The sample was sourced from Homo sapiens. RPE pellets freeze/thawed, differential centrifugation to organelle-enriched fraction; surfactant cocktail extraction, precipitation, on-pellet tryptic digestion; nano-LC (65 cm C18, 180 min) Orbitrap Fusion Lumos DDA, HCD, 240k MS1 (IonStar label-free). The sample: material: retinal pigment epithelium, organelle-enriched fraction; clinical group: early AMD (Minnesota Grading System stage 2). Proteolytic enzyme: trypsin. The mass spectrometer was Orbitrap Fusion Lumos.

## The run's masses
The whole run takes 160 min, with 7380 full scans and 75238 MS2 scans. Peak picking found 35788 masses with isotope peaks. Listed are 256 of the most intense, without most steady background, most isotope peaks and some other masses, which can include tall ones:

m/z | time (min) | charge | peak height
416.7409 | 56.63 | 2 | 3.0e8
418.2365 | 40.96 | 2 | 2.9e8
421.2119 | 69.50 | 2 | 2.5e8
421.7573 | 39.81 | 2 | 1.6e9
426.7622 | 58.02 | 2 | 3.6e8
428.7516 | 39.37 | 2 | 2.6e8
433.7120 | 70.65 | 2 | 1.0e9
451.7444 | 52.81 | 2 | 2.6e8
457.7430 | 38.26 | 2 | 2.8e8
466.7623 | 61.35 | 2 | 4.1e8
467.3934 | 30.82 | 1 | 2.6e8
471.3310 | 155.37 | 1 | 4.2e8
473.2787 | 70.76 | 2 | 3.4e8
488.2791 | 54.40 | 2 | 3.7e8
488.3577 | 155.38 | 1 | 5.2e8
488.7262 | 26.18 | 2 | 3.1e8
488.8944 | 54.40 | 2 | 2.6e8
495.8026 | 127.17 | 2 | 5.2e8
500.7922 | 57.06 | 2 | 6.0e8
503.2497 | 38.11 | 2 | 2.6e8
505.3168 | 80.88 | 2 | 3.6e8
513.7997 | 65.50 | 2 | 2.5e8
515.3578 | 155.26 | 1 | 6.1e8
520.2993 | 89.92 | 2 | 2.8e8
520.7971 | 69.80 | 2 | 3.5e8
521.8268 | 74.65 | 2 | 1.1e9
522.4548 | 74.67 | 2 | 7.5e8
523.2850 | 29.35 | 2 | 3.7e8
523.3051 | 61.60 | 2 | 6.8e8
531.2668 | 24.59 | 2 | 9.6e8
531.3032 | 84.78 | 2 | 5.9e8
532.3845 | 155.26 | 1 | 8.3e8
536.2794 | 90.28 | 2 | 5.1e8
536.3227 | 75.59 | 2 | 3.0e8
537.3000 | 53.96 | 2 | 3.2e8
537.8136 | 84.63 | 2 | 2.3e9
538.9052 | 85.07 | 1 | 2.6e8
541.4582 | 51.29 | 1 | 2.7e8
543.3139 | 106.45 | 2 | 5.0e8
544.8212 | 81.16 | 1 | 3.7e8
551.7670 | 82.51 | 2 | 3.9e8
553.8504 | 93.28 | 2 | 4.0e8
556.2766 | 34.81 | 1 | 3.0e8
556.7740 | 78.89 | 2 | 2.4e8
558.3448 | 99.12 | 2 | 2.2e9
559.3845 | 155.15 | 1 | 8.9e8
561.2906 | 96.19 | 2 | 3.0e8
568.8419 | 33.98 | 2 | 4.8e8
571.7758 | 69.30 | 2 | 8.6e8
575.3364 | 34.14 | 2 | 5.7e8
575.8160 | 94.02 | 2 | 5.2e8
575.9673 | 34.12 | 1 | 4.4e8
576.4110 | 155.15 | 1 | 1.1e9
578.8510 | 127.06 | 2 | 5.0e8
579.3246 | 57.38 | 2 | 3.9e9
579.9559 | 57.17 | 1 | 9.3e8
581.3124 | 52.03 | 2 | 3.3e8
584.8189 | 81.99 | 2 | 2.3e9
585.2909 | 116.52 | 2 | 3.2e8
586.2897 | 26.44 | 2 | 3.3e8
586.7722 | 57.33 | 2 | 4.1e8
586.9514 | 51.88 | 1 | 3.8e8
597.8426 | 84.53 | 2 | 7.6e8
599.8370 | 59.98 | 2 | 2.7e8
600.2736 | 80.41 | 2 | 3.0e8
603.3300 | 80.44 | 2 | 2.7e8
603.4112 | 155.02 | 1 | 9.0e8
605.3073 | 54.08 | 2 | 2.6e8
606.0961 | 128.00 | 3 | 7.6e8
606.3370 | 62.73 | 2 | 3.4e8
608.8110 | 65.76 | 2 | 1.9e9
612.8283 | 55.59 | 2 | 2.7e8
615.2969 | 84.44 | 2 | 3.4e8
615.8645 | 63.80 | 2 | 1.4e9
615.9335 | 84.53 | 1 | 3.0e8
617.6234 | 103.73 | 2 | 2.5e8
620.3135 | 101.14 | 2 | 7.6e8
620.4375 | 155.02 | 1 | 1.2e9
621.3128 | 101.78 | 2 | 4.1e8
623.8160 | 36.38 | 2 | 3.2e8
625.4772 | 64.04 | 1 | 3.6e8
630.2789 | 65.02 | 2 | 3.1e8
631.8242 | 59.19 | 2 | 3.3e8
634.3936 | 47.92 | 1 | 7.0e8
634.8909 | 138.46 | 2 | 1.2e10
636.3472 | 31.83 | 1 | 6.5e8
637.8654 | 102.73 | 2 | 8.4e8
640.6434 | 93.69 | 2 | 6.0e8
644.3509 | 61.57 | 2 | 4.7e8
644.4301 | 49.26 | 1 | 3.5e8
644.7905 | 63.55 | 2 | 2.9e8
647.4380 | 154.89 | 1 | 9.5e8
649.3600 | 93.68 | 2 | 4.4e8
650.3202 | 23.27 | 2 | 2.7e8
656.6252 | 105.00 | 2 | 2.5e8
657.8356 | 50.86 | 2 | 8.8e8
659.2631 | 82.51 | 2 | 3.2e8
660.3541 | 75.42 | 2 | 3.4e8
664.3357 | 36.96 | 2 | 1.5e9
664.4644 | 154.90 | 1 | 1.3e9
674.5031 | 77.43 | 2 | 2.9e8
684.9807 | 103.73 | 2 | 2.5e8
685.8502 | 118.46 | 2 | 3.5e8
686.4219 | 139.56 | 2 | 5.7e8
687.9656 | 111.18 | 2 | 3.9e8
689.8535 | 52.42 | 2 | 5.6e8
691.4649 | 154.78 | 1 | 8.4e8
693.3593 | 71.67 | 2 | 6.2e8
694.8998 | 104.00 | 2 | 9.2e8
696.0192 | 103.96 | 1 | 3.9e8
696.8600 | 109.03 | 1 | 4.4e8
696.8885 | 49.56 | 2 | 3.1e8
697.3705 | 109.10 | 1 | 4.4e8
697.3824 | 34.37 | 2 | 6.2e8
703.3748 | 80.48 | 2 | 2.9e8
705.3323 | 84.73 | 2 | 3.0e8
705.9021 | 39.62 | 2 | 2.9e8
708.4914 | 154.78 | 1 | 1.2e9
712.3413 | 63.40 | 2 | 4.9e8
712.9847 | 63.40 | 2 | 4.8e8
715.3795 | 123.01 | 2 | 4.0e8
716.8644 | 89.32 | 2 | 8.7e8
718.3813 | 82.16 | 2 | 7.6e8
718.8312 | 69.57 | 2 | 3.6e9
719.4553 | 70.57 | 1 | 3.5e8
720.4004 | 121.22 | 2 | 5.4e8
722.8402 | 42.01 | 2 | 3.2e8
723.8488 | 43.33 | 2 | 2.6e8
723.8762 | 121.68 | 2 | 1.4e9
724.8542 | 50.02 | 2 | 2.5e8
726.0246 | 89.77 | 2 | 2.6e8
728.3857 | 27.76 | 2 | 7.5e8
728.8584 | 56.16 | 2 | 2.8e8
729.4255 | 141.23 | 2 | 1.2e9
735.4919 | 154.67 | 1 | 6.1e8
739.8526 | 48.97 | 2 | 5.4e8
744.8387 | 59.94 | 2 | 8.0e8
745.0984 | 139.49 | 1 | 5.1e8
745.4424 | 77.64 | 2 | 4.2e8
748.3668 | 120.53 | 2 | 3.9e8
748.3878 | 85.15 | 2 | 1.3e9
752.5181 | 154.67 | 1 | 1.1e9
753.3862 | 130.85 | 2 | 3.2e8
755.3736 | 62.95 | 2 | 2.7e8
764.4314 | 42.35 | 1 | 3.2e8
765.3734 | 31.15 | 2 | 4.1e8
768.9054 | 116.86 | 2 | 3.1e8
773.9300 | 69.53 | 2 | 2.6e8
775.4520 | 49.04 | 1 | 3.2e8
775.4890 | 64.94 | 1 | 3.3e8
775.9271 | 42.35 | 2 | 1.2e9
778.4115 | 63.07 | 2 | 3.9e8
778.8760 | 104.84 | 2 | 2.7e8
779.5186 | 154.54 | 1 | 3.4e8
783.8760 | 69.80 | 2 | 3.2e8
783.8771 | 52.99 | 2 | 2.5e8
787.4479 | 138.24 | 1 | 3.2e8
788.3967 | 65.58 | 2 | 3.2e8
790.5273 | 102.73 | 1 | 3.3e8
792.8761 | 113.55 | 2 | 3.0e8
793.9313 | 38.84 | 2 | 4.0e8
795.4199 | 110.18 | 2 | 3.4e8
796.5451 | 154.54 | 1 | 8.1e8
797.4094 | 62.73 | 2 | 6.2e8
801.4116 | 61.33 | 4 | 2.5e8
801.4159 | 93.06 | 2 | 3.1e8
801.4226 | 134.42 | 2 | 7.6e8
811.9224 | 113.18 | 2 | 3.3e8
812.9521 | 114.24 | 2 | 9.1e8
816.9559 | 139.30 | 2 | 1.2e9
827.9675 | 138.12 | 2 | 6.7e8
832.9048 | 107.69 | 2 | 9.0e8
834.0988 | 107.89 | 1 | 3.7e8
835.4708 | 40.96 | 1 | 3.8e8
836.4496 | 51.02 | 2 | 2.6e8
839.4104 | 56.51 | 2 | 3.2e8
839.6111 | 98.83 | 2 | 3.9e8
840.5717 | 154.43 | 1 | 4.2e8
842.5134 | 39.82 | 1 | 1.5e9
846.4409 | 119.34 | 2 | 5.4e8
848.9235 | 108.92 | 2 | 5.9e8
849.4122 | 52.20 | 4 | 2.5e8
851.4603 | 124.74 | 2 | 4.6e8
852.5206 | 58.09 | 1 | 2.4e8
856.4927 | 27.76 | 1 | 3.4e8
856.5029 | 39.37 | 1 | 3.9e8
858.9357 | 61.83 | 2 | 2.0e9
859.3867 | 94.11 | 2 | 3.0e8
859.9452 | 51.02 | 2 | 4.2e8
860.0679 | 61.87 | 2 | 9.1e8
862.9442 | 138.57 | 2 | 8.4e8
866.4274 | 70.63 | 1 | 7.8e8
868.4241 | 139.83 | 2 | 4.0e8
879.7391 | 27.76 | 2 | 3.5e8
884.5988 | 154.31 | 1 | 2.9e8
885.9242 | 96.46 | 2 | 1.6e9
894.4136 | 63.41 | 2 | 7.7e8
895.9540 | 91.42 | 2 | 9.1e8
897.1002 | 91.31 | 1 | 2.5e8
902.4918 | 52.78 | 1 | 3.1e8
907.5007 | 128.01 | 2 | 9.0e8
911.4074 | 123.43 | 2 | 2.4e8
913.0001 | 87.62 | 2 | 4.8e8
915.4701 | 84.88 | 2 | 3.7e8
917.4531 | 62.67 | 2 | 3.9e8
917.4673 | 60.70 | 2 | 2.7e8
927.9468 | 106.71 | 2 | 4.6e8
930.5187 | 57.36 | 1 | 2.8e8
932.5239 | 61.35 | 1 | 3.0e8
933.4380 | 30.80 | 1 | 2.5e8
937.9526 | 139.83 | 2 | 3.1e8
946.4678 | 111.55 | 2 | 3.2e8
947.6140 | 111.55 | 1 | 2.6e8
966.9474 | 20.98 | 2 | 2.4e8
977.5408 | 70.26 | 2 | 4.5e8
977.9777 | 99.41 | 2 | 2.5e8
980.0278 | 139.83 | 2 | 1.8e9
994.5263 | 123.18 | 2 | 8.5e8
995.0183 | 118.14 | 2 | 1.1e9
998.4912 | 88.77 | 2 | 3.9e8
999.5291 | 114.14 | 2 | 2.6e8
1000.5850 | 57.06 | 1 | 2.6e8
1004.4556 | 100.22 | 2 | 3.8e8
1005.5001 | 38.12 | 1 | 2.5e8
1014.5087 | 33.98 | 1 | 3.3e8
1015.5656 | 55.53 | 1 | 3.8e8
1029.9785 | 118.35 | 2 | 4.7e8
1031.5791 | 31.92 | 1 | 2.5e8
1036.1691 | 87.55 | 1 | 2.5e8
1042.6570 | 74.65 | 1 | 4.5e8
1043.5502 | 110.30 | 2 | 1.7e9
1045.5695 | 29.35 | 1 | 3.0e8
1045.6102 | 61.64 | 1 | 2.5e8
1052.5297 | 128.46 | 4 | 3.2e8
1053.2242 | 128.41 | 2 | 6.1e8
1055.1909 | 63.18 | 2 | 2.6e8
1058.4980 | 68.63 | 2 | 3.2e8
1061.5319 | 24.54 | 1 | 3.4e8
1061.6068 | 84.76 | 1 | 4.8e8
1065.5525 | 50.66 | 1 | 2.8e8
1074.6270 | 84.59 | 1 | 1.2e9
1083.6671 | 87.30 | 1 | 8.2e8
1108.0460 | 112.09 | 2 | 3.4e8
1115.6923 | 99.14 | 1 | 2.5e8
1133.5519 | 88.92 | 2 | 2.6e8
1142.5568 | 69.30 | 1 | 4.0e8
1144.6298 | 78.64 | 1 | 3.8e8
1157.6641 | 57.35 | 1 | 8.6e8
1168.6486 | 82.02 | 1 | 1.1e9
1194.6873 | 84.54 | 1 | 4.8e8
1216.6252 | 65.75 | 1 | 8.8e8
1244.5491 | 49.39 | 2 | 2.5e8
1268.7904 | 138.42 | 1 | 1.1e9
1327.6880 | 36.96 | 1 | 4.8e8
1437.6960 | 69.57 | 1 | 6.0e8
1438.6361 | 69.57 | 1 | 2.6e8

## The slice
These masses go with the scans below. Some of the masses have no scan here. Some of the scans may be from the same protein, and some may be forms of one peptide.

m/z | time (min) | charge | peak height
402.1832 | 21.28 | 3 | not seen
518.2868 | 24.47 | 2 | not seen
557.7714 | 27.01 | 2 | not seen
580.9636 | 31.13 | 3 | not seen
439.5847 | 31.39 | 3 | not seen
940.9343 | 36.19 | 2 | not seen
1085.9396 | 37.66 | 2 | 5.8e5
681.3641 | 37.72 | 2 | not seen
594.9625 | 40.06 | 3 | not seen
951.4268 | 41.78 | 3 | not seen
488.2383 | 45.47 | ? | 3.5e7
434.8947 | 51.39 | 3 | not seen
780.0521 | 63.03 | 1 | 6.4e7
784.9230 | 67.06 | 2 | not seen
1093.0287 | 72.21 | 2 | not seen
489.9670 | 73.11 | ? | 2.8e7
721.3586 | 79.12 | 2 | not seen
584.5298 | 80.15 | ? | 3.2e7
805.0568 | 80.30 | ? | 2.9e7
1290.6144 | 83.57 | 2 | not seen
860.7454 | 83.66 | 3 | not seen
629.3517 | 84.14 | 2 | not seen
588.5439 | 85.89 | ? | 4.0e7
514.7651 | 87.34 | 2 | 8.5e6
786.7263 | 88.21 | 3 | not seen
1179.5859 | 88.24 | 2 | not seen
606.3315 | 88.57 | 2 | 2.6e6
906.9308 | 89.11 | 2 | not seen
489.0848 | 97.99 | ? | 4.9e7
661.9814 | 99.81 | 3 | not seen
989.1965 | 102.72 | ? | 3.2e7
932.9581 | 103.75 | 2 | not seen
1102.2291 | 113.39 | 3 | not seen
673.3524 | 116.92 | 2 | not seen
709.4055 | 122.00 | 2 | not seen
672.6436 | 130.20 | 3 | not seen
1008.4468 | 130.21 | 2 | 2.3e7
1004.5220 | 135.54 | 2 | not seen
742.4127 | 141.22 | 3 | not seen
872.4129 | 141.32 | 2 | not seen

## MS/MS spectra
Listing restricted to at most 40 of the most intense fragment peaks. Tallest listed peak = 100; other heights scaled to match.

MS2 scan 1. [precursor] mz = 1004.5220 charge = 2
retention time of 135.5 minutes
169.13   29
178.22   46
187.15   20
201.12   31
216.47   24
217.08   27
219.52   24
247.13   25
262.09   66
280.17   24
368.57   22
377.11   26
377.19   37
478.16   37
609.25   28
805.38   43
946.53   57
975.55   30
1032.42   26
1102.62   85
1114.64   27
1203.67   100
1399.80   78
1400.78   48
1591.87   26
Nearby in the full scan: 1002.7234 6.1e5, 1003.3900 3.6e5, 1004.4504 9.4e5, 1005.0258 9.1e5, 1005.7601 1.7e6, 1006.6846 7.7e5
Peak assignments: y2 247.13, y5 609.25, y7 805.38, b9 946.53, b11 1102.62, b12 1203.67, b14 1399.80, a2 201.12, internal-TD 217.08, internal-TC[Carbamidomethyl] 262.09, internal-C[Carbamidomethyl]TD 377.11, internal-TC[Carbamidomethyl]TD 478.16
Proposed sequence: DLGPTLLVHGVTPVTC[Carbamidomethyl]TDL - 90%
From: Solute carrier family 12 member 9 (SLC12A9, Q9BXP2)

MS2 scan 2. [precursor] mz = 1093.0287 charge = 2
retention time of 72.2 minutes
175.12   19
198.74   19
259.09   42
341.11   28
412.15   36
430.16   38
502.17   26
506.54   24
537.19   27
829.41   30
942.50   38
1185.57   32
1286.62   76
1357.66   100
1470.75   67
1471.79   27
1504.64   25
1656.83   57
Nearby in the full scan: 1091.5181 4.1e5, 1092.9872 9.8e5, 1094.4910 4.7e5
Peak assignments: y1 175.12, y8 942.50, y10 1185.57, y11 1286.62, y12 1357.66, y13 1470.75, y14 1656.83, b4 430.16, b3-H2O 341.11, b4-H2O 412.15
Proposed sequence: ENDAVWLATQN[Deamidated]HSTLVTER - 85%; alternatively ENDAVWLATQ[Deamidated]NHSTLVTER - 5%
The site of the modification is ambiguous.
From: ARF GTPase-activating protein GIT1 (GIT1, Q9Y2X7)

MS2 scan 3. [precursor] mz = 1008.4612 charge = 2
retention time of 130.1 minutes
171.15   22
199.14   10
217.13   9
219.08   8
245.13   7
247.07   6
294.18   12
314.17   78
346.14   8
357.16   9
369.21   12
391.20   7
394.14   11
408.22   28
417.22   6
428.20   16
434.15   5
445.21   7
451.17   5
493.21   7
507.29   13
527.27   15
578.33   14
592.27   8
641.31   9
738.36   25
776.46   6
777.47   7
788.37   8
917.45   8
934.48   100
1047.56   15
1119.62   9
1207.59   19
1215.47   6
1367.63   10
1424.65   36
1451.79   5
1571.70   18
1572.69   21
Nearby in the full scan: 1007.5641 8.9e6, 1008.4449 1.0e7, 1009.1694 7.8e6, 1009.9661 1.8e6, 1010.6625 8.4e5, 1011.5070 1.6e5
Peak assignments: y2 294.18, y3 408.22, y4 507.29, y5 578.33, y6 738.36, y8 934.48, y9 1047.56, y10 1207.59, y11 1367.63, y12 1424.65, y13 1571.70, b2 199.14, b3 314.17, b4 445.21, y3-NH3 391.20, y8-NH3 917.45, a2 171.15, a4 417.22, internal-DM-CO 219.08, internal-DM 247.07, internal-VDM 346.14, internal-PVC[Carbamidomethyl] 357.16, internal-DMF 394.14, internal-PVC[Carbamidomethyl]A 428.20, internal-C[Carbamidomethyl]C[Carbamidomethyl]L 434.15, internal-DMFG 451.17, internal-VDMF 493.21, internal-PVC[Carbamidomethyl]AV 527.27, internal-PVC[Carbamidomethyl]AVN 641.31, y13 iso1 1572.69
Proposed sequence: VVDMFGC[Carbamidomethyl]C[Carbamidomethyl]LPVC[Carbamidomethyl]AVNFK - 99%
From: Chitobiosyldiphosphodolichol beta-mannosyltransferase (ALG1, Q9BT22)

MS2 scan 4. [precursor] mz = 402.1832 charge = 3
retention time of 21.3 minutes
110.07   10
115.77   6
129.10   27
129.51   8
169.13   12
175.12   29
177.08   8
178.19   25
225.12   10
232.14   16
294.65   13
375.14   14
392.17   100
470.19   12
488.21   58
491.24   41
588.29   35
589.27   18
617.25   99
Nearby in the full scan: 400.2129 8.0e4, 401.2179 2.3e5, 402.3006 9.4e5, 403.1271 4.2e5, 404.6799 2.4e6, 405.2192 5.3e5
Peak assignments: y1 175.12, y2 232.14, y3 392.17, y4 491.24, y5 588.29, y5²⁺ 294.65, b4 488.21, b5 617.25, y3-NH3 375.14, b4-H2O 470.19
Proposed sequence: TRDDEPVC[Carbamidomethyl]GR - 99%
From: Adipocyte plasma membrane-associated protein (APMAP, Q9HDC9)

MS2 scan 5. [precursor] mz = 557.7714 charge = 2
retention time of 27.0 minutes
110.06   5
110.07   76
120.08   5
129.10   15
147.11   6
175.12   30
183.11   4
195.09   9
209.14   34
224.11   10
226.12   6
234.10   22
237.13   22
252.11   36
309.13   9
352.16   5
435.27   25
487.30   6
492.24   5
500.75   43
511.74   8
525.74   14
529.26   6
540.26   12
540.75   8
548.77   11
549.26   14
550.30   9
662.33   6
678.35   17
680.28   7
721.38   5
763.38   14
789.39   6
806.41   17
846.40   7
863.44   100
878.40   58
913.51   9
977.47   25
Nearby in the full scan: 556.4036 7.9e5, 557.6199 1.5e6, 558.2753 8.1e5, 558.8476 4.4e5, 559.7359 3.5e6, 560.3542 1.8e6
Peak assignments: y1 175.12, y3 435.27, y4 550.30, y5 678.35, y6 806.41, y7 863.44, y8²⁺ 500.75, y9²⁺ 529.26, b3 252.11, b4 309.13, b7 680.28, y6-NH3 789.39, y7-NH3 846.40, y8-NH3²⁺ 492.24, b3-H2O 234.10, a3 224.11, precursor-H2O²⁺ 548.77, precursor-NH3²⁺ 549.26, internal-GH 195.09, H immonium 110.07, F immonium 120.08
Proposed sequence: GGHGQQDLFR - 99%
From: TBC1 domain family member 10A (TBC1D10A, Q9BXI6)

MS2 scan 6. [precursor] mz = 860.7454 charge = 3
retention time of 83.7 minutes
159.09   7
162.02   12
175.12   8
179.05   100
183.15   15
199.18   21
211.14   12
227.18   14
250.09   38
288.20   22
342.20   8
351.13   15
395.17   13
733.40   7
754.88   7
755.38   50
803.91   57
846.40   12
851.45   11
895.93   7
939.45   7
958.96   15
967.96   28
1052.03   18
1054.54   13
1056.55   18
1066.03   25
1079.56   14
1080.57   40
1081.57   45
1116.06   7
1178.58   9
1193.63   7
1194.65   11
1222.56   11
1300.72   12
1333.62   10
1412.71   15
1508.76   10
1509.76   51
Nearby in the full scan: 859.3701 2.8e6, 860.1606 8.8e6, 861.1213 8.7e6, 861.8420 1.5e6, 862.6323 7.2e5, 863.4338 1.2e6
Peak assignments: y1 179.05, y2 250.09, y3 351.13, b2 227.18, b3 342.20, b10 1178.58, b15²⁺ 846.40, b16²⁺ 895.93, b17²⁺ 939.45, b18²⁺ 967.96, b20²⁺ 1066.03, b18-H2O²⁺ 958.96, a2 199.18
Proposed sequence: ILDEDKESTFGYVHGVSGPVVTAC[Carbamidomethyl] - 90%
From: V-type proton ATPase catalytic subunit A (ATP6V1A, P38606)

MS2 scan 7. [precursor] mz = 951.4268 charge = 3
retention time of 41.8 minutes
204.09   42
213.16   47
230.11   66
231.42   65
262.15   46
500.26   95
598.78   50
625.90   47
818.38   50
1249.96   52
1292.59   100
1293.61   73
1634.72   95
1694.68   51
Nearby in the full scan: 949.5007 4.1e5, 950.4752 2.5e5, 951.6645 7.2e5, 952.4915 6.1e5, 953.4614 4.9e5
Peak assignments: y2 262.15, y4 500.26, y11 1292.59, y15 1634.72, b2 230.11
Proposed sequence: QTVLEGDNMETPASSPQLSHDDTHSR - 60%; alternatively another sequence or form - 40%
From: Isoform 9 of Dystrophin (DMD, P11532-15), if the peptide is right

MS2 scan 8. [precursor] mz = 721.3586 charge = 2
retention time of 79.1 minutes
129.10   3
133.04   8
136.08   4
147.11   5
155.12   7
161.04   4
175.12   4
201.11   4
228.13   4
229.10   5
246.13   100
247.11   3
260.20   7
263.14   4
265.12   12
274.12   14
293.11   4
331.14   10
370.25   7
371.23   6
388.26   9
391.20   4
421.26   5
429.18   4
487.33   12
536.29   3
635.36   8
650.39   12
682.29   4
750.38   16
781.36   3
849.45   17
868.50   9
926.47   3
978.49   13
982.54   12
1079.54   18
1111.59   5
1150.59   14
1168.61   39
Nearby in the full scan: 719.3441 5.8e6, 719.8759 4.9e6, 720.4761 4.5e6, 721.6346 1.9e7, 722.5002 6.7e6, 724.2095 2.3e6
Peak assignments: y1 147.11, y2 260.20, y3 388.26, y4 487.33, y5 650.39, y7 868.50, y8 982.54, y9 1111.59, y10 1168.61, b2 274.12, b3 331.14, y1-H2O 129.10, y3-H2O 370.25, y3-NH3 371.23, y10-H2O 1150.59, a1 133.04, a2 246.13, internal-VQ 228.13, internal-YV 263.14, internal-YVQ 391.20, Y immonium 136.08
Proposed sequence: C[Carbamidomethyl]IGENFAYVQIK - 99%
From: Lanosterol 14-alpha demethylase (CYP51A1, Q16850)

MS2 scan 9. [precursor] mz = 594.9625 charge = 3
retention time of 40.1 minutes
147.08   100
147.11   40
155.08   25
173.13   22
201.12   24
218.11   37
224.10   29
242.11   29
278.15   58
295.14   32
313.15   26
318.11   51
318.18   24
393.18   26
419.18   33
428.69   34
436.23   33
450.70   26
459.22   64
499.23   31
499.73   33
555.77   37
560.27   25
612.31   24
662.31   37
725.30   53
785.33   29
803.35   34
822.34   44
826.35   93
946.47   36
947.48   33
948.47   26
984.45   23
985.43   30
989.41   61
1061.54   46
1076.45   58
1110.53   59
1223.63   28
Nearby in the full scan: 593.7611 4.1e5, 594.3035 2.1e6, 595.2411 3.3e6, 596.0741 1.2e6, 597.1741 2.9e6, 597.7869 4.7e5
Peak assignments: y1 147.08, y2 218.11, y5 459.22, y6 560.27, b4 419.18, b8 803.35, b9²⁺ 450.70, b10²⁺ 499.23, b11 1110.53, b11²⁺ 555.77, b12 1223.63, b12²⁺ 612.31, b8-H2O 785.33, internal-PGS-H2O 224.10, internal-PGS 242.11, internal-PGSA 313.15, b10²⁺ iso1 499.73
Proposed sequence: SGHHPGETPPLITPGSAQ - 99%
From: FXYD domain-containing ion transport regulator 3 (FXYD3, Q14802)

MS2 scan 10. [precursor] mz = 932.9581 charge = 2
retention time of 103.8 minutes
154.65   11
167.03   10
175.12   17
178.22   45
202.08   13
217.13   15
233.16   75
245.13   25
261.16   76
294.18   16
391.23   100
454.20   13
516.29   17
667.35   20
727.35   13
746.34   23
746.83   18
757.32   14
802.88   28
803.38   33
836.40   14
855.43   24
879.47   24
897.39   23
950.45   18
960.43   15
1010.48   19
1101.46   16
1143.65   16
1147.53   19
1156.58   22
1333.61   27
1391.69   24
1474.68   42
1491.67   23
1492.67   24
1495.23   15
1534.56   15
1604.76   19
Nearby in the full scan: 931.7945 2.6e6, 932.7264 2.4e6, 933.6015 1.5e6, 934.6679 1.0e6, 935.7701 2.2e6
Peak assignments: y2 294.18, y3 391.23, y5 667.35, y7 897.39, y8 1010.48, y9 1147.53, y11 1333.61, y13 1491.67, y13²⁺ 746.34, y14 1604.76, y14²⁺ 802.88, b2 261.16, b8 855.43, b13 1474.68, a2 233.16, internal-PF-CO 217.13, internal-PF 245.13, y14²⁺ iso1 803.38, y13 iso1 1492.67
Proposed sequence: IFIGTGEHIDDFEPFK - 99%
From: Signal recognition particle subunit SRP54 (SRP54, P61011)

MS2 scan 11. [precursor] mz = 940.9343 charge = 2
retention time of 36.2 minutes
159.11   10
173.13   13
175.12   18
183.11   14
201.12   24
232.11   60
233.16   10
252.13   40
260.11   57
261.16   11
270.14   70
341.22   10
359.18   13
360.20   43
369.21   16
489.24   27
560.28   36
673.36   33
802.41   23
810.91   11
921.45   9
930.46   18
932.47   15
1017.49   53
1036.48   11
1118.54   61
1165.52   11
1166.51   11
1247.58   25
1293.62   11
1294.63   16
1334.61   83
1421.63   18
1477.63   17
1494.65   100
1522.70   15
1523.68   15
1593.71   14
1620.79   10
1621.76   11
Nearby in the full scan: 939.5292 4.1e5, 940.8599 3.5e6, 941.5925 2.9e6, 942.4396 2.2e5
Peak assignments: y1 175.12, y3 360.20, y4 489.24, y5 560.28, y6 673.36, y7 802.41, y8 930.46, y9 1017.49, y10 1118.54, y11 1247.58, y12 1334.61, y13 1494.65, y14 1593.71, b2 201.12, y13-NH3 1477.63, b2-H2O 183.11, b3-H2O 270.14, b4-H2O 369.21, a2 173.13, internal-VC[Carbamidomethyl]-CO 232.11, internal-VC[Carbamidomethyl] 260.11
Proposed sequence: VTSVC[Carbamidomethyl]SETSQELAEGQR - 99%
From: PDZ and LIM domain protein 5 (PDLIM5, Q96HC4)

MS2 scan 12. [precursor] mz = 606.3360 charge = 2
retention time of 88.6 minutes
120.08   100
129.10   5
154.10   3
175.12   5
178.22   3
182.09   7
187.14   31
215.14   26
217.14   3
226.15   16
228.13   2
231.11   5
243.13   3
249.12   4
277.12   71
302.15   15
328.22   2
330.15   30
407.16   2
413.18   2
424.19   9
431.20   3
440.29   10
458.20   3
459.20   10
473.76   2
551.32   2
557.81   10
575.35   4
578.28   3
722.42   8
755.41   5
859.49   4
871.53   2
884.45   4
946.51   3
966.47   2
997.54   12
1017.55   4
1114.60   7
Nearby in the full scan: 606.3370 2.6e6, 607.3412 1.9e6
Peak assignments: y4 440.29, y6 755.41, y7 884.45, b2 215.14, b3 328.22, b8 997.54, y5-H2O 551.32, a2 187.14, internal-WEP 413.18
Proposed sequence: TILEWEPKPV - 99%
From: Tissue factor (F3, P13726)

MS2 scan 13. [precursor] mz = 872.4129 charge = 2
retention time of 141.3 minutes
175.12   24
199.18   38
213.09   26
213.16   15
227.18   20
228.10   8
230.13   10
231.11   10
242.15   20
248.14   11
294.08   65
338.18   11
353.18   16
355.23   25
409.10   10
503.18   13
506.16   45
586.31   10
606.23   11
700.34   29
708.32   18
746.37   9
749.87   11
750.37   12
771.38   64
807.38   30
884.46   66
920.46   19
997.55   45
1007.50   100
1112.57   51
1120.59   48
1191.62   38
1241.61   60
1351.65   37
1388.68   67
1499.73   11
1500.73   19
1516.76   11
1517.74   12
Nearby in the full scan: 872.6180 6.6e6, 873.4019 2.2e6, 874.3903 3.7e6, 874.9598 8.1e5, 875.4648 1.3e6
Peak assignments: y1 175.12, y5 708.32, y6 807.38, y7 920.46, y8 1007.50, y9 1120.59, y10 1191.62, y11 1351.65, y12²⁺ 749.87, b3-H2O 228.10, b6-H2O 606.23, y12²⁺ iso1 750.37
Proposed sequence: SGTFC[Carbamidomethyl]AISIVC[Carbamidomethyl]EMLR - 99%
From: Receptor-type tyrosine-protein phosphatase mu (PTPRM, P28827)
Likely also present: ILQFEDILANTFYR (2+), giving b2 227.18, y2 338.18, b3 355.23, y5 700.34, b6 746.37, y6 771.38, y7 884.46, y8 997.55, y9 1112.57, y10 1241.61, y11 1388.68

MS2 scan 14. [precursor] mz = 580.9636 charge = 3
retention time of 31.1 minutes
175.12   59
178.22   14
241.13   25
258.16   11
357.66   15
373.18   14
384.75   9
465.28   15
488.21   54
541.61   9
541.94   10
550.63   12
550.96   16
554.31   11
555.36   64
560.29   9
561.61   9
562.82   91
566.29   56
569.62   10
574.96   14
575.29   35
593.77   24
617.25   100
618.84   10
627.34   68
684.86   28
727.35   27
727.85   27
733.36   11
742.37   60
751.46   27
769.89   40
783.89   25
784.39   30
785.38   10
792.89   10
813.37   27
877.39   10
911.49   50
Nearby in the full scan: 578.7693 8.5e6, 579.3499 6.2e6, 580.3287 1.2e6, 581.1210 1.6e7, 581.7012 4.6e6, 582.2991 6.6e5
Relative to scan 4, this peptide measures about 536.34 Da heavier. The peaks in common include scan 4's b4, b5 and y1. Moved by the same mass, divided by the ion's charge: that scan's y5²⁺ to 562.82 (y10²⁺ here).
Peak assignments: y1 175.12, y5 555.36, y7²⁺ 384.75, y10²⁺ 562.82, y11²⁺ 627.34, y12²⁺ 684.86, y13²⁺ 742.37, b2 258.16, b3 373.18, b4 488.21, b5 617.25, b6²⁺ 357.66, b7 813.37, b10²⁺ 593.77, b13²⁺ 727.35, b14²⁺ 783.89, y7-NH3 751.46, y8-NH3 911.49, y10-NH3²⁺ 554.31, y13-H2O²⁺ 733.36, b2-NH3 241.13, a7 785.38, precursor-H2O³⁺ 574.96, precursor-NH3³⁺ 575.29, b13²⁺ iso1 727.85, b14²⁺ iso1 784.39
Proposed sequence: TRDDEPVC[Carbamidomethyl]GRPLGIR - 99%
From: Adipocyte plasma membrane-associated protein (APMAP, Q9HDC9)

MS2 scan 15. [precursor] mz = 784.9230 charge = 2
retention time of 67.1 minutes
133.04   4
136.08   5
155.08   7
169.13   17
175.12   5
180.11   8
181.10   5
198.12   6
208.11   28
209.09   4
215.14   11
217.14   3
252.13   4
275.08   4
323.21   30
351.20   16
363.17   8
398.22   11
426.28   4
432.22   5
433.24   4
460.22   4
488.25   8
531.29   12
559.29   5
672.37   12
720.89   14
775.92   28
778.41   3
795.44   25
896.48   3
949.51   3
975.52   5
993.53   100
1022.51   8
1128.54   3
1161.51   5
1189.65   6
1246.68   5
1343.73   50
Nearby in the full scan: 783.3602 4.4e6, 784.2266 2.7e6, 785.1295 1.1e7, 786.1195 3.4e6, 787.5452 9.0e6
Peak assignments: y1 175.12, y4 488.25, y7 795.44, y7²⁺ 398.22, y8 896.48, y9 993.53, y11 1189.65, y12 1246.68, y13 1343.73, y13²⁺ 672.37, y14²⁺ 720.89, y7-NH3 778.41, y9-H2O 975.52, b2-H2O 208.11, b2-NH3 209.09, b4-NH3 363.17, b5-NH3 460.22, b6-NH3 559.29, a2 198.12, precursor-H2O²⁺ 775.92, internal-PG 155.08, internal-PPG 252.13, internal-PGPV 351.20
Proposed sequence: QPPGPVPTPPLPSER - 99%
From: ARF GTPase-activating protein GIT1 (GIT1, Q9Y2X7)

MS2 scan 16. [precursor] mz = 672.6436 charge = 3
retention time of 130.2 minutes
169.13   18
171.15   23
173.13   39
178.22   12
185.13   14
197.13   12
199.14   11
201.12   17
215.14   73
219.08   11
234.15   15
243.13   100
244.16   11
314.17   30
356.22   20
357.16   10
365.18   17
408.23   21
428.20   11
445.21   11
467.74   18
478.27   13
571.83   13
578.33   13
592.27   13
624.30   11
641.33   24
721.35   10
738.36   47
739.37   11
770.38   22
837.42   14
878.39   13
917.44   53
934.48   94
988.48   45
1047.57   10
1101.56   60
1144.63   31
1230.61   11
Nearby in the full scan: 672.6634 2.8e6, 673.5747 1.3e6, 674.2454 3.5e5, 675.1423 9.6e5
Same neutral mass as scan 3, in a different charge state and at about the same time. Shared peaks include scan 3's b2, b3, b4, y3, y5, y6, y8 and y9.
Peak assignments: y3 408.23, y5 578.33, y6 738.36, y7 837.42, y8 934.48, y8²⁺ 467.74, y9 1047.57, b2 199.14, b3 314.17, b4 445.21, b5 592.27, y8-NH3 917.44, a2 171.15, internal-PVC[Carbamidomethyl] 357.16, internal-PVC[Carbamidomethyl]A 428.20
Proposed sequence: VVDMFGC[Carbamidomethyl]C[Carbamidomethyl]LPVC[Carbamidomethyl]AVNFK - 99%
From: Chitobiosyldiphosphodolichol beta-mannosyltransferase (ALG1, Q9BT22)
Likely also present: LELAFEYLMSK (2+), giving y2 234.15, b2 243.13, b3 356.22, y3 365.18, y4 478.27, y5 641.33, y6 770.38, y8 988.48, y9 1101.56, y10 1230.61

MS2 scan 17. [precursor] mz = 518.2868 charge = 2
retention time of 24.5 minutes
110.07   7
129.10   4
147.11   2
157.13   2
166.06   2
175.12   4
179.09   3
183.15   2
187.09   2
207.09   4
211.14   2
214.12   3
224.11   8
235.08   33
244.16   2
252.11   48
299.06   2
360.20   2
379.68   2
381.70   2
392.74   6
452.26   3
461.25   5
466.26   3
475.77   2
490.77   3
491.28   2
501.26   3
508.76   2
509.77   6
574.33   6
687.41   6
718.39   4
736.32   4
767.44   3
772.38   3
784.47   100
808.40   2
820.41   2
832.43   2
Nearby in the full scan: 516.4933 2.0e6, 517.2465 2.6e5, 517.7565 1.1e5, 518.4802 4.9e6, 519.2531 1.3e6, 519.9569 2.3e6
Peak assignments: y1 175.12, y3 360.20, y5 574.33, y6 687.41, y7 784.47, y7²⁺ 392.74, b2 252.11, y7-NH3 767.44, y8-H2O²⁺ 452.26, b2-NH3 235.08, a2 224.11, precursor-NH3²⁺ 509.77, internal-PL-CO 183.15, internal-PL 211.14, H immonium 110.07
Proposed sequence: NHPLLTGQR - 99%
From: V-type proton ATPase catalytic subunit A (ATP6V1A, P38606)

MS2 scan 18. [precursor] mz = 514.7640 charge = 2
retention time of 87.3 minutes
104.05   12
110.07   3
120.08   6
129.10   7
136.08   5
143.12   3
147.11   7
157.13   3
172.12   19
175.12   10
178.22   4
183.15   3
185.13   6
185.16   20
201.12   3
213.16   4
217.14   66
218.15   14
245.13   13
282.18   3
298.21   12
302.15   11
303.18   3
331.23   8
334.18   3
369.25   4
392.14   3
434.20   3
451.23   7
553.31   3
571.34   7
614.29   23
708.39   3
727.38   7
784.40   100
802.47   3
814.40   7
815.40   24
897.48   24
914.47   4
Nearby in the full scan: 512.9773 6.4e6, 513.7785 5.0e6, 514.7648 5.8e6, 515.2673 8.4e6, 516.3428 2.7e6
Peak assignments: y1 175.12, y3 451.23, y4 614.29, y5 727.38, y6 784.40, y7 897.48, b2 245.13, b3 302.15, y3-NH3 434.20, a2 217.14, internal-GLY 334.18, M immonium 104.05, F immonium 120.08, Y immonium 136.08
Proposed sequence: MLGLYFER - 99%
From: Monocarboxylate transporter 3 (SLC16A8, O95907)

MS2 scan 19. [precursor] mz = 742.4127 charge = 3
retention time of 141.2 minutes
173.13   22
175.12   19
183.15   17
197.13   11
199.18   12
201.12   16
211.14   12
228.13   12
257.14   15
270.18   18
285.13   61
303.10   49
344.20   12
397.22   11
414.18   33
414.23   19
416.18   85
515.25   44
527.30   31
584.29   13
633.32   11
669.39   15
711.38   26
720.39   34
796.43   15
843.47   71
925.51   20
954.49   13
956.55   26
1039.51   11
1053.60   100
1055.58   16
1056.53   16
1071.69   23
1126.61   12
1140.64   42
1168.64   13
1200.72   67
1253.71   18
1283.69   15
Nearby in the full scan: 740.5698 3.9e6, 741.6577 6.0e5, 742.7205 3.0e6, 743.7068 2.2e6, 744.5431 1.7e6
Peak assignments: y1 175.12, y7 843.47, y8 956.55, y9 1053.60, y9²⁺ 527.30, y10 1140.64, y11 1253.71, b9-H2O 796.43, internal-PVF 344.20
Proposed sequence: AAAGSPVFLSALSPLGQQLLER - 90%
From: Monocarboxylate transporter 3 (SLC16A8, O95907)

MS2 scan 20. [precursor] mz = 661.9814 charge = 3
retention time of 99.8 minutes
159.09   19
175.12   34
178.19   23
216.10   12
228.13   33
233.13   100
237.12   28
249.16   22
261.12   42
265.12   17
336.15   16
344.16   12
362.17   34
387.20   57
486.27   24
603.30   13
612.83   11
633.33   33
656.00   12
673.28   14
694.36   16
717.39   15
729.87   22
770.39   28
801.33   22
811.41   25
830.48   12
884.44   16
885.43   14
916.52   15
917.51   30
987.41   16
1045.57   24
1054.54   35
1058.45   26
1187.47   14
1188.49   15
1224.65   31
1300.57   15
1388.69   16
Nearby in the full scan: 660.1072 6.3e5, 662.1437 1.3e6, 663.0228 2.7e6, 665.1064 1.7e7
Peak assignments: y1 175.12, y5 673.28, y6 801.33, y7 987.41, y8 1058.45, y9 1187.47, y10 1300.57, b2 228.13, W immonium 159.09
Proposed sequence: LNLSQQLEAWQDDMHR - 99%
From: BICD family-like cargo adapter 1 (BICDL1, Q6ZP65)

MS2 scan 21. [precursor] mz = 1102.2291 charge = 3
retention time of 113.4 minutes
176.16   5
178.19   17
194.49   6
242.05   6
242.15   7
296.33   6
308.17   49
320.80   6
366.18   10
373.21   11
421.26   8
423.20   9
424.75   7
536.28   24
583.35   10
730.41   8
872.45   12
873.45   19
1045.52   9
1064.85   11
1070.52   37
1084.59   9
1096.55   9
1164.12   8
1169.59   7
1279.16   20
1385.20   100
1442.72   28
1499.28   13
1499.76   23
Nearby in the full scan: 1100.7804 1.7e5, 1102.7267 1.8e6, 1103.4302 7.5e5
Peak assignments: y23²⁺ 1164.12, y25²⁺ 1279.16, y27²⁺ 1385.20, y28²⁺ 1442.72, b3 308.17, b4 421.26, b5 536.28, precursor-NH3³⁺ 1096.55, internal-HLD 366.18, internal-GHLD 423.20
Proposed sequence: IGHLDPDTEYEISVLLTRPGEGGTGSPGPALR - 60%; alternatively another sequence or form - 40%
From: Receptor-type tyrosine-protein phosphatase mu (PTPRM, P28827), if the peptide is right

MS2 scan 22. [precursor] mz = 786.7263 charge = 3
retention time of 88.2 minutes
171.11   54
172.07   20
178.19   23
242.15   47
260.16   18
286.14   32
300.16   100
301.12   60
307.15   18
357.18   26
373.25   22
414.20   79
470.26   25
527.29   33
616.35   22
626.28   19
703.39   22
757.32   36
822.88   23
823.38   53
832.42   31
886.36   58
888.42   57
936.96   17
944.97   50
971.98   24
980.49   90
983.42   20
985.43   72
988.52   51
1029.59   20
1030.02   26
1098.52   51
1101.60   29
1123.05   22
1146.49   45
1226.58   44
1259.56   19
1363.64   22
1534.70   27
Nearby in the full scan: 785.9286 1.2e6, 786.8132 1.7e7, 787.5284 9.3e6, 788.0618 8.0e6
Peak assignments: y4 626.28, y5 757.32, y6 886.36, y7 985.43, y8 1098.52, y9 1226.58, y10 1363.64, y12 1534.70, y14²⁺ 888.42, y15²⁺ 944.97, y16²⁺ 980.49, y17²⁺ 1030.02, y19²⁺ 1123.05, b2 171.11, b3 300.16, b5 470.26, y13-H2O²⁺ 822.88, y13-NH3²⁺ 823.38, y16-NH3²⁺ 971.98, internal-GN 172.07, internal-LQ 242.15, internal-GEV 286.14, internal-GEVA 357.18
Proposed sequence: LGEVALLQGNHQIVEMC[Carbamidomethyl]YQR - 99%
From: Coatomer subunit alpha (COPA, P53621)

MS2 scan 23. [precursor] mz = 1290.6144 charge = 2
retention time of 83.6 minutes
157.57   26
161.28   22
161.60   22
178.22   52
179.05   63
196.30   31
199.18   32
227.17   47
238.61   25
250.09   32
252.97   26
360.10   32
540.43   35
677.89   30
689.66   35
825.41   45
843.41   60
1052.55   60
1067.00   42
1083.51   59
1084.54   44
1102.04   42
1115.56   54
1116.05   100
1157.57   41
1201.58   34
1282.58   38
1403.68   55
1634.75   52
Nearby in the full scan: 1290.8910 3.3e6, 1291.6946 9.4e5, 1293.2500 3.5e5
Same neutral mass as scan 6, at another charge and at about the same time. Recurring here: that scan's b2, y1 and y2.
Peak assignments: y1 179.05, y2 250.09, y11 1083.51, b2 227.17, b7 843.41, b14 1634.75, b21²⁺ 1115.56, b23²⁺ 1201.58, b7-H2O 825.41, b22-NH3²⁺ 1157.57, a2 199.18, internal-DED 360.10
Proposed sequence: ILDEDKESTFGYVHGVSGPVVTAC[Carbamidomethyl] - 90%
From: V-type proton ATPase catalytic subunit A (ATP6V1A, P38606)

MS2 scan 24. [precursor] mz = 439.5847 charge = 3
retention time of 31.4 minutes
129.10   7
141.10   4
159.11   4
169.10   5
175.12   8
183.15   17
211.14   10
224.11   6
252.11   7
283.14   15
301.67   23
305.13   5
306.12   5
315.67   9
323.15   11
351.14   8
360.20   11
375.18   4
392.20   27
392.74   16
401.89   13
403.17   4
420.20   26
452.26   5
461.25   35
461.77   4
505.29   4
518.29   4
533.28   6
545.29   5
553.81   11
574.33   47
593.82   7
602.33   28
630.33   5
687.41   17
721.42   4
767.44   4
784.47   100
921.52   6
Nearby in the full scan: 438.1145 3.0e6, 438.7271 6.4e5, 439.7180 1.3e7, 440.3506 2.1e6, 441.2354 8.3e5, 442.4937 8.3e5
Against scan 17, the neutral mass is about 281.17 Da heavier. Recurring here: that scan's y1, y3, y5, y6, y7 and y7²⁺. Moved by the same mass: that scan's b2 to 533.28 (b5 here).
Peak assignments: y1 175.12, y3 360.20, y4 461.25, y5 574.33, y6 687.41, y7 784.47, y7²⁺ 392.74, y8 921.52, y9²⁺ 518.29, y10²⁺ 553.81, y11²⁺ 602.33, y11³⁺ 401.89, b2 211.14, b5 533.28, b6 630.33, b6²⁺ 315.67, y7-NH3 767.44, y8-H2O²⁺ 452.26, y10-NH3²⁺ 545.29, y11-NH3²⁺ 593.82, a2 183.15, a5 505.29, internal-PA-CO 141.10, internal-PA 169.10, internal-NH-CO 224.11, internal-NH 252.11, internal-PAN 283.14, internal-ANH 323.15, internal-PANH 420.20
Proposed sequence: LPANHPLLTGQR - 99%
From: V-type proton ATPase catalytic subunit A (ATP6V1A, P38606)

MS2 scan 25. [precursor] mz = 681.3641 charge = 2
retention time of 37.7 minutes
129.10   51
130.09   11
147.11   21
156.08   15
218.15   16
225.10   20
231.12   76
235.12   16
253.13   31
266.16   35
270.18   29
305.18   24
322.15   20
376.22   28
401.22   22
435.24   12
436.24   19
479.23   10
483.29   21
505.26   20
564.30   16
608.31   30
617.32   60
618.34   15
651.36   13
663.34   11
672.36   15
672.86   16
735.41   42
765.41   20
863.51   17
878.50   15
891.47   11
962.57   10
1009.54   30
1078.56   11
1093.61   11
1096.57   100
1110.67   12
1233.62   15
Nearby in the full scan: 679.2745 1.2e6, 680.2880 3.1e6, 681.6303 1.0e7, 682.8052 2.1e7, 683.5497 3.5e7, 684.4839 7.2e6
Peak assignments: y1 147.11, y2 218.15, y3 305.18, y4 376.22, y5 505.26, y6 618.34, y7 765.41, y8 878.50, y9 1009.54, y10 1096.57, y11 1233.62, y11²⁺ 617.32, b2 266.16, b11²⁺ 608.31, y1-H2O 129.10, y1-NH3 130.09, y10-H2O 1078.56, precursor-H2O²⁺ 672.36, internal-HS 225.10, internal-SMLF 479.23, precursor-H2O²⁺ iso1 672.86
Proposed sequence: KHSMLFIEASAK - 99%
From: Ras-related protein Rab-18 (RAB18, Q9NP72)

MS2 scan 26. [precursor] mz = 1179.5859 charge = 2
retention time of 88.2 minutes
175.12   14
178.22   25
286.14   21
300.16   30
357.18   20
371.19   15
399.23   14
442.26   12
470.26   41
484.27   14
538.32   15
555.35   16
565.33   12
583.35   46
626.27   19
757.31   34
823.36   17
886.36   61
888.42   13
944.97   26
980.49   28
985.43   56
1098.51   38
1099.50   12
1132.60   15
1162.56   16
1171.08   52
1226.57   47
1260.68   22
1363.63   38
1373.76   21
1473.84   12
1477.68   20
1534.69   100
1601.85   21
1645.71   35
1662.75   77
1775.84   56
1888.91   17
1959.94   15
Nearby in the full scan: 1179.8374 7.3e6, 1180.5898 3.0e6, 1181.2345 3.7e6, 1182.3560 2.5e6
The same neutral mass as scan 22, in a different charge state and at about the same time. Shared peaks include scan 22's y7, y8, y9, y10, y12, y14²⁺, y15²⁺ and y16²⁺.
Peak assignments: y1 175.12, y4 626.27, y5 757.31, y6 886.36, y7 985.43, y8 1098.51, y9 1226.57, y10 1363.63, y11 1477.68, y12 1534.69, y13 1662.75, y14 1775.84, y14²⁺ 888.42, y15 1888.91, y15²⁺ 944.97, y16 1959.94, y16²⁺ 980.49, b3 300.16, b4 399.23, b5 470.26, b6 583.35, b12 1260.68, b13 1373.76, y13-NH3 1645.71, y13-NH3²⁺ 823.36, b6-H2O 565.33, a6 555.35, precursor-NH3²⁺ 1171.08, internal-GEV 286.14, internal-GEVA 357.18
Proposed sequence: LGEVALLQGNHQIVEMC[Carbamidomethyl]YQR - 99%
From: Coatomer subunit alpha (COPA, P53621)

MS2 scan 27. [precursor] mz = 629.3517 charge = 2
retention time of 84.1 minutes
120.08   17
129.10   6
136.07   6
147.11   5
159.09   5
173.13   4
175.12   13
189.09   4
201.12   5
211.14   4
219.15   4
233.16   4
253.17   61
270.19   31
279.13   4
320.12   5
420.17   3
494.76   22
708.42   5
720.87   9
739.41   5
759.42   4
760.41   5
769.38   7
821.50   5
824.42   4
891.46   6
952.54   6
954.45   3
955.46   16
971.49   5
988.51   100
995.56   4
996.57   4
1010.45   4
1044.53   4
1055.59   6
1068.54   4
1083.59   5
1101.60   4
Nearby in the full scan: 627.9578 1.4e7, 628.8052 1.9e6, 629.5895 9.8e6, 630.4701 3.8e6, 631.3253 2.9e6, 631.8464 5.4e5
Peak assignments: y1 175.12, y7 891.46, y8 988.51, y8²⁺ 494.76, b2 270.19, b6 708.42, b7 821.50, b8 952.54, b9 1083.59, y3-NH3 420.17, y8-NH3 971.49, b2-NH3 253.17, a9 1055.59, internal-PI 211.14
Proposed sequence: LRPPIMIMMR - 99%
From: Lanosterol 14-alpha demethylase (CYP51A1, Q16850)

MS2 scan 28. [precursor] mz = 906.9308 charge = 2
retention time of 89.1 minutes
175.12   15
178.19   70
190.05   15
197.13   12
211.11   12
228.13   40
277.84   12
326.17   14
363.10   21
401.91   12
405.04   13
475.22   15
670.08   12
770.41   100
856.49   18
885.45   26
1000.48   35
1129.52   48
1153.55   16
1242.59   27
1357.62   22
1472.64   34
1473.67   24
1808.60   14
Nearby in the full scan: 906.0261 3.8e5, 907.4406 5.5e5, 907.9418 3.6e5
Peak assignments: y1 175.12, y4 475.22, y7 770.41, y8 885.45, y9 1000.48, y10 1129.52, y11 1242.59, y12 1357.62, y13 1472.64, b2 228.13, b2-NH3 211.11, internal-PV 197.13
Proposed sequence: INIDDLEDDPVVNGER - 99%
From: Ribosome quality control complex subunit TCF25 (TCF25, Q9BQ70)

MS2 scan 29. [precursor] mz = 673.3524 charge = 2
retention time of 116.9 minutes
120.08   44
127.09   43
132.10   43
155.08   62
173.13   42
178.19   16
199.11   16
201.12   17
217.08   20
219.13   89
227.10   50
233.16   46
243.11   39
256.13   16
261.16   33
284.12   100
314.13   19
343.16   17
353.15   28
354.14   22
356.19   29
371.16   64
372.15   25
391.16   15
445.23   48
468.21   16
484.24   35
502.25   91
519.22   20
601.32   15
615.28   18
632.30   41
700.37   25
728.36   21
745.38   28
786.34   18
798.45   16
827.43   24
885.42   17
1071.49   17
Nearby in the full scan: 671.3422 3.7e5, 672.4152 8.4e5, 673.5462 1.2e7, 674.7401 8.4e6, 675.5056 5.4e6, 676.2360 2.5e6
Peak assignments: y1 132.10, y2 219.13, y4 445.23, y5 502.25, y6 601.32, b2 261.16, b5 632.30, b6 745.38, y2-H2O 201.12, y5-H2O 484.24, b5-NH3 615.28, b6-NH3 728.36, b7-NH3 827.43, a2 233.16, internal-GP-CO 127.09, internal-GP 155.08, internal-PE-CO 199.11, internal-ES 217.08, internal-PE 227.10, internal-NQ 243.11, internal-GPE 284.12, internal-PES 314.13, internal-ENQ-H2O 354.14, internal-NQL 356.19, internal-GPES 371.16, internal-ENQ 372.15, internal-FEN 391.16, internal-FENQ 519.22, F immonium 120.08
Proposed sequence: LFENQLVGPESI - 99%
From: Adipocyte plasma membrane-associated protein (APMAP, Q9HDC9)

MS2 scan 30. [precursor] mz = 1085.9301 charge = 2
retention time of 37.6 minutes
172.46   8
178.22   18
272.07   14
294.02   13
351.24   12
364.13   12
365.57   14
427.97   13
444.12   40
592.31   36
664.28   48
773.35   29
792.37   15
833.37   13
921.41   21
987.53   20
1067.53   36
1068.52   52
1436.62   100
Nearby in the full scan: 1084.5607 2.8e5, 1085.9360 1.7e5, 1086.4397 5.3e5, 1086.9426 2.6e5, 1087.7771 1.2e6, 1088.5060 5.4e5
Peak assignments: y5 664.28, y6 792.37, y7 921.41, y12 1436.62, b2-H2O 272.07, b4-H2O 444.12
Proposed sequence: EC[Carbamidomethyl]GDLC[Carbamidomethyl]PGTMEEKPMC[Carbamidomethyl]EK - 60%; alternatively another sequence or form - 40%
From: Insulin-like growth factor 1 receptor (IGF1R, P08069), if the peptide is right

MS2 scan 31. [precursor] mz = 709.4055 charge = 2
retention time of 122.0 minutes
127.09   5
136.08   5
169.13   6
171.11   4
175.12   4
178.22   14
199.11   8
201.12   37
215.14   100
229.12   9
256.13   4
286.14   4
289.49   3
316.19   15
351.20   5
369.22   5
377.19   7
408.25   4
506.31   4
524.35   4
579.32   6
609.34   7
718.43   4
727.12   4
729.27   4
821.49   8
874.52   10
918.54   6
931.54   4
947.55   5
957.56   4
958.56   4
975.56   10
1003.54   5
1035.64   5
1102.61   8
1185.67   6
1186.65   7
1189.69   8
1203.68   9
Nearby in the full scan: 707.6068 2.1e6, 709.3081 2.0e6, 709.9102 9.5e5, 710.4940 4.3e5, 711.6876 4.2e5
Peak assignments: y2 215.14, y3 316.19, y6 609.34, y8 821.49, y10 1035.64, y12 1189.69, b2 229.12, b3 286.14, b10 1003.54, b11 1102.61, b12 1203.68, b6-H2O 579.32, b12-H2O 1185.67, a2 201.12, a10 975.56, internal-LG 171.11, internal-PT 199.11, internal-GPT 256.13
Proposed sequence: DLGPTLLVHGVTPV - 99%
From: Solute carrier family 12 member 9 (SLC12A9, Q9BXP2)

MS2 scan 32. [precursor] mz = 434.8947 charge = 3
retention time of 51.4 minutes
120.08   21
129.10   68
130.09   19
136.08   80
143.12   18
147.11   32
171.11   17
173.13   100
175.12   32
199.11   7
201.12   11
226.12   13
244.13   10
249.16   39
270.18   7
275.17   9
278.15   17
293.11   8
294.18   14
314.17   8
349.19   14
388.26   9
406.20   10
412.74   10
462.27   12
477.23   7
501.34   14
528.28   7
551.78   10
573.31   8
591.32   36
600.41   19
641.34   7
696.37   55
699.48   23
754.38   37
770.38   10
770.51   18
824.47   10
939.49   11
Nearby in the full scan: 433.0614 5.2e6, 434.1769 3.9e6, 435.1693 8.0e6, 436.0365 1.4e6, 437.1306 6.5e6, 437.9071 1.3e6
Peak assignments: y1 147.11, y2 294.18, y4 528.28, y6 696.37, y7 824.47, y7²⁺ 412.74, y8 939.49, y9²⁺ 551.78, b2 201.12, y1-H2O 129.10, y1-NH3 130.09, a2 173.13, internal-DK 244.13, F immonium 120.08, Y immonium 136.08
Proposed sequence: TVYDKPASFFK - 99%
From: Chitobiosyldiphosphodolichol beta-mannosyltransferase (ALG1, Q9BT22) (or a close relative)

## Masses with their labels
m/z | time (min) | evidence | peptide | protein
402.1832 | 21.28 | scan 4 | TRDDEPVC[Carbamidomethyl]GR | APMAP
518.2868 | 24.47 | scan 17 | NHPLLTGQR | ATP6V1A
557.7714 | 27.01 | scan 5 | GGHGQQDLFR | TBC1D10A
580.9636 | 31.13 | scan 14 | TRDDEPVC[Carbamidomethyl]GRPLGIR | APMAP
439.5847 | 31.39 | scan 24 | LPANHPLLTGQR | ATP6V1A
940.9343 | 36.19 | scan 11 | VTSVC[Carbamidomethyl]SETSQELAEGQR | PDLIM5
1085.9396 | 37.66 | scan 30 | EC[Carbamidomethyl]GDLC[Carbamidomethyl]PGTMEEKPMC[Carbamidomethyl]EK (uncertain) | IGF1R, if the peptide is right
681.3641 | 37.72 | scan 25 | KHSMLFIEASAK | RAB18
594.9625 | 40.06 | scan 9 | SGHHPGETPPLITPGSAQ | FXYD3
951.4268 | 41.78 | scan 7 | QTVLEGDNMETPASSPQLSHDDTHSR (uncertain) | DMD, if the peptide is right
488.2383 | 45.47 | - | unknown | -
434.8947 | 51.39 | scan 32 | TVYDKPASFFK | ALG1 (or a close relative)
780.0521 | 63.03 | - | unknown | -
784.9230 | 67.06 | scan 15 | QPPGPVPTPPLPSER | GIT1
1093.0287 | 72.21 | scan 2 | ENDAVWLATQN[Deamidated]HSTLVTER (site uncertain) | GIT1
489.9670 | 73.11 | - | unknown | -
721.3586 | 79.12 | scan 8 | C[Carbamidomethyl]IGENFAYVQIK | CYP51A1
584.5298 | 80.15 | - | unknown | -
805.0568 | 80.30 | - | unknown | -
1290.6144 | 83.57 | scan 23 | ILDEDKESTFGYVHGVSGPVVTAC[Carbamidomethyl] | ATP6V1A
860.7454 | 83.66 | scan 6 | ILDEDKESTFGYVHGVSGPVVTAC[Carbamidomethyl] | ATP6V1A
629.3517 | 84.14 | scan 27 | LRPPIMIMMR | CYP51A1
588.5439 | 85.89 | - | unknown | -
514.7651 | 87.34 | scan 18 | MLGLYFER | SLC16A8
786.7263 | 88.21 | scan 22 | LGEVALLQGNHQIVEMC[Carbamidomethyl]YQR | COPA
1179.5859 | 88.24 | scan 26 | LGEVALLQGNHQIVEMC[Carbamidomethyl]YQR | COPA
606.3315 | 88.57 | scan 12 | TILEWEPKPV | F3
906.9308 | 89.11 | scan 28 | INIDDLEDDPVVNGER | TCF25
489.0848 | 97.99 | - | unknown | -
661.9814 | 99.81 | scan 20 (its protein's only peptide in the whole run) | LNLSQQLEAWQDDMHR | BICDL1 (rests on one peptide)
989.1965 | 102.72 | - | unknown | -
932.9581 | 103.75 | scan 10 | IFIGTGEHIDDFEPFK | SRP54
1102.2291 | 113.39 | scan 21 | IGHLDPDTEYEISVLLTRPGEGGTGSPGPALR (uncertain) | PTPRM, if the peptide is right
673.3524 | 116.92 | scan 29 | LFENQLVGPESI | APMAP
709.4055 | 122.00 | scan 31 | DLGPTLLVHGVTPV | SLC12A9
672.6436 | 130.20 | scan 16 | VVDMFGC[Carbamidomethyl]C[Carbamidomethyl]LPVC[Carbamidomethyl]AVNFK | ALG1
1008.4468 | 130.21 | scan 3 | VVDMFGC[Carbamidomethyl]C[Carbamidomethyl]LPVC[Carbamidomethyl]AVNFK | ALG1
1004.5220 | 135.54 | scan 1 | DLGPTLLVHGVTPVTC[Carbamidomethyl]TDL | SLC12A9
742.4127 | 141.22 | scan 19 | AAAGSPVFLSALSPLGQQLLER | SLC16A8
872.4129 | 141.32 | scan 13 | SGTFC[Carbamidomethyl]AISIVC[Carbamidomethyl]EMLR | PTPRM

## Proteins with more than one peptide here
- Scans 1 and 31: 2 peptides of Solute carrier family 12 member 9 (SLC12A9, Q9BXP2). These scans cover residues 896-914 of its 914 residues.
- Scans 2 and 15: 2 peptides of ARF GTPase-activating protein GIT1 (GIT1, Q9Y2X7). These scans cover residues 291-309 and 473-487 of its 761 residues.
- Scans 3, 16 and 32: 2 peptides of Chitobiosyldiphosphodolichol beta-mannosyltransferase (ALG1, Q9BT22). These scans cover residues 213-223 and 379-395 of its 464 residues. 1 of the peptides could also come from a close relative.
- Scans 4, 14 and 29: 3 peptides of Adipocyte plasma membrane-associated protein (APMAP, Q9HDC9). These scans cover residues 94-105 and 142-156 of its 416 residues.
- Scans 6, 17, 23 and 24: 3 peptides of V-type proton ATPase catalytic subunit A (ATP6V1A, P38606). These scans cover residues 9-32 and 221-232 of its 617 residues.
- Scans 8 and 27: 2 peptides of Lanosterol 14-alpha demethylase (CYP51A1, Q16850). These scans cover residues 379-388 and 455-466 of its 509 residues.
- Scans 18 and 19: 2 peptides of Monocarboxylate transporter 3 (SLC16A8, O95907). These scans cover residues 133-140 and 149-170 of its 504 residues.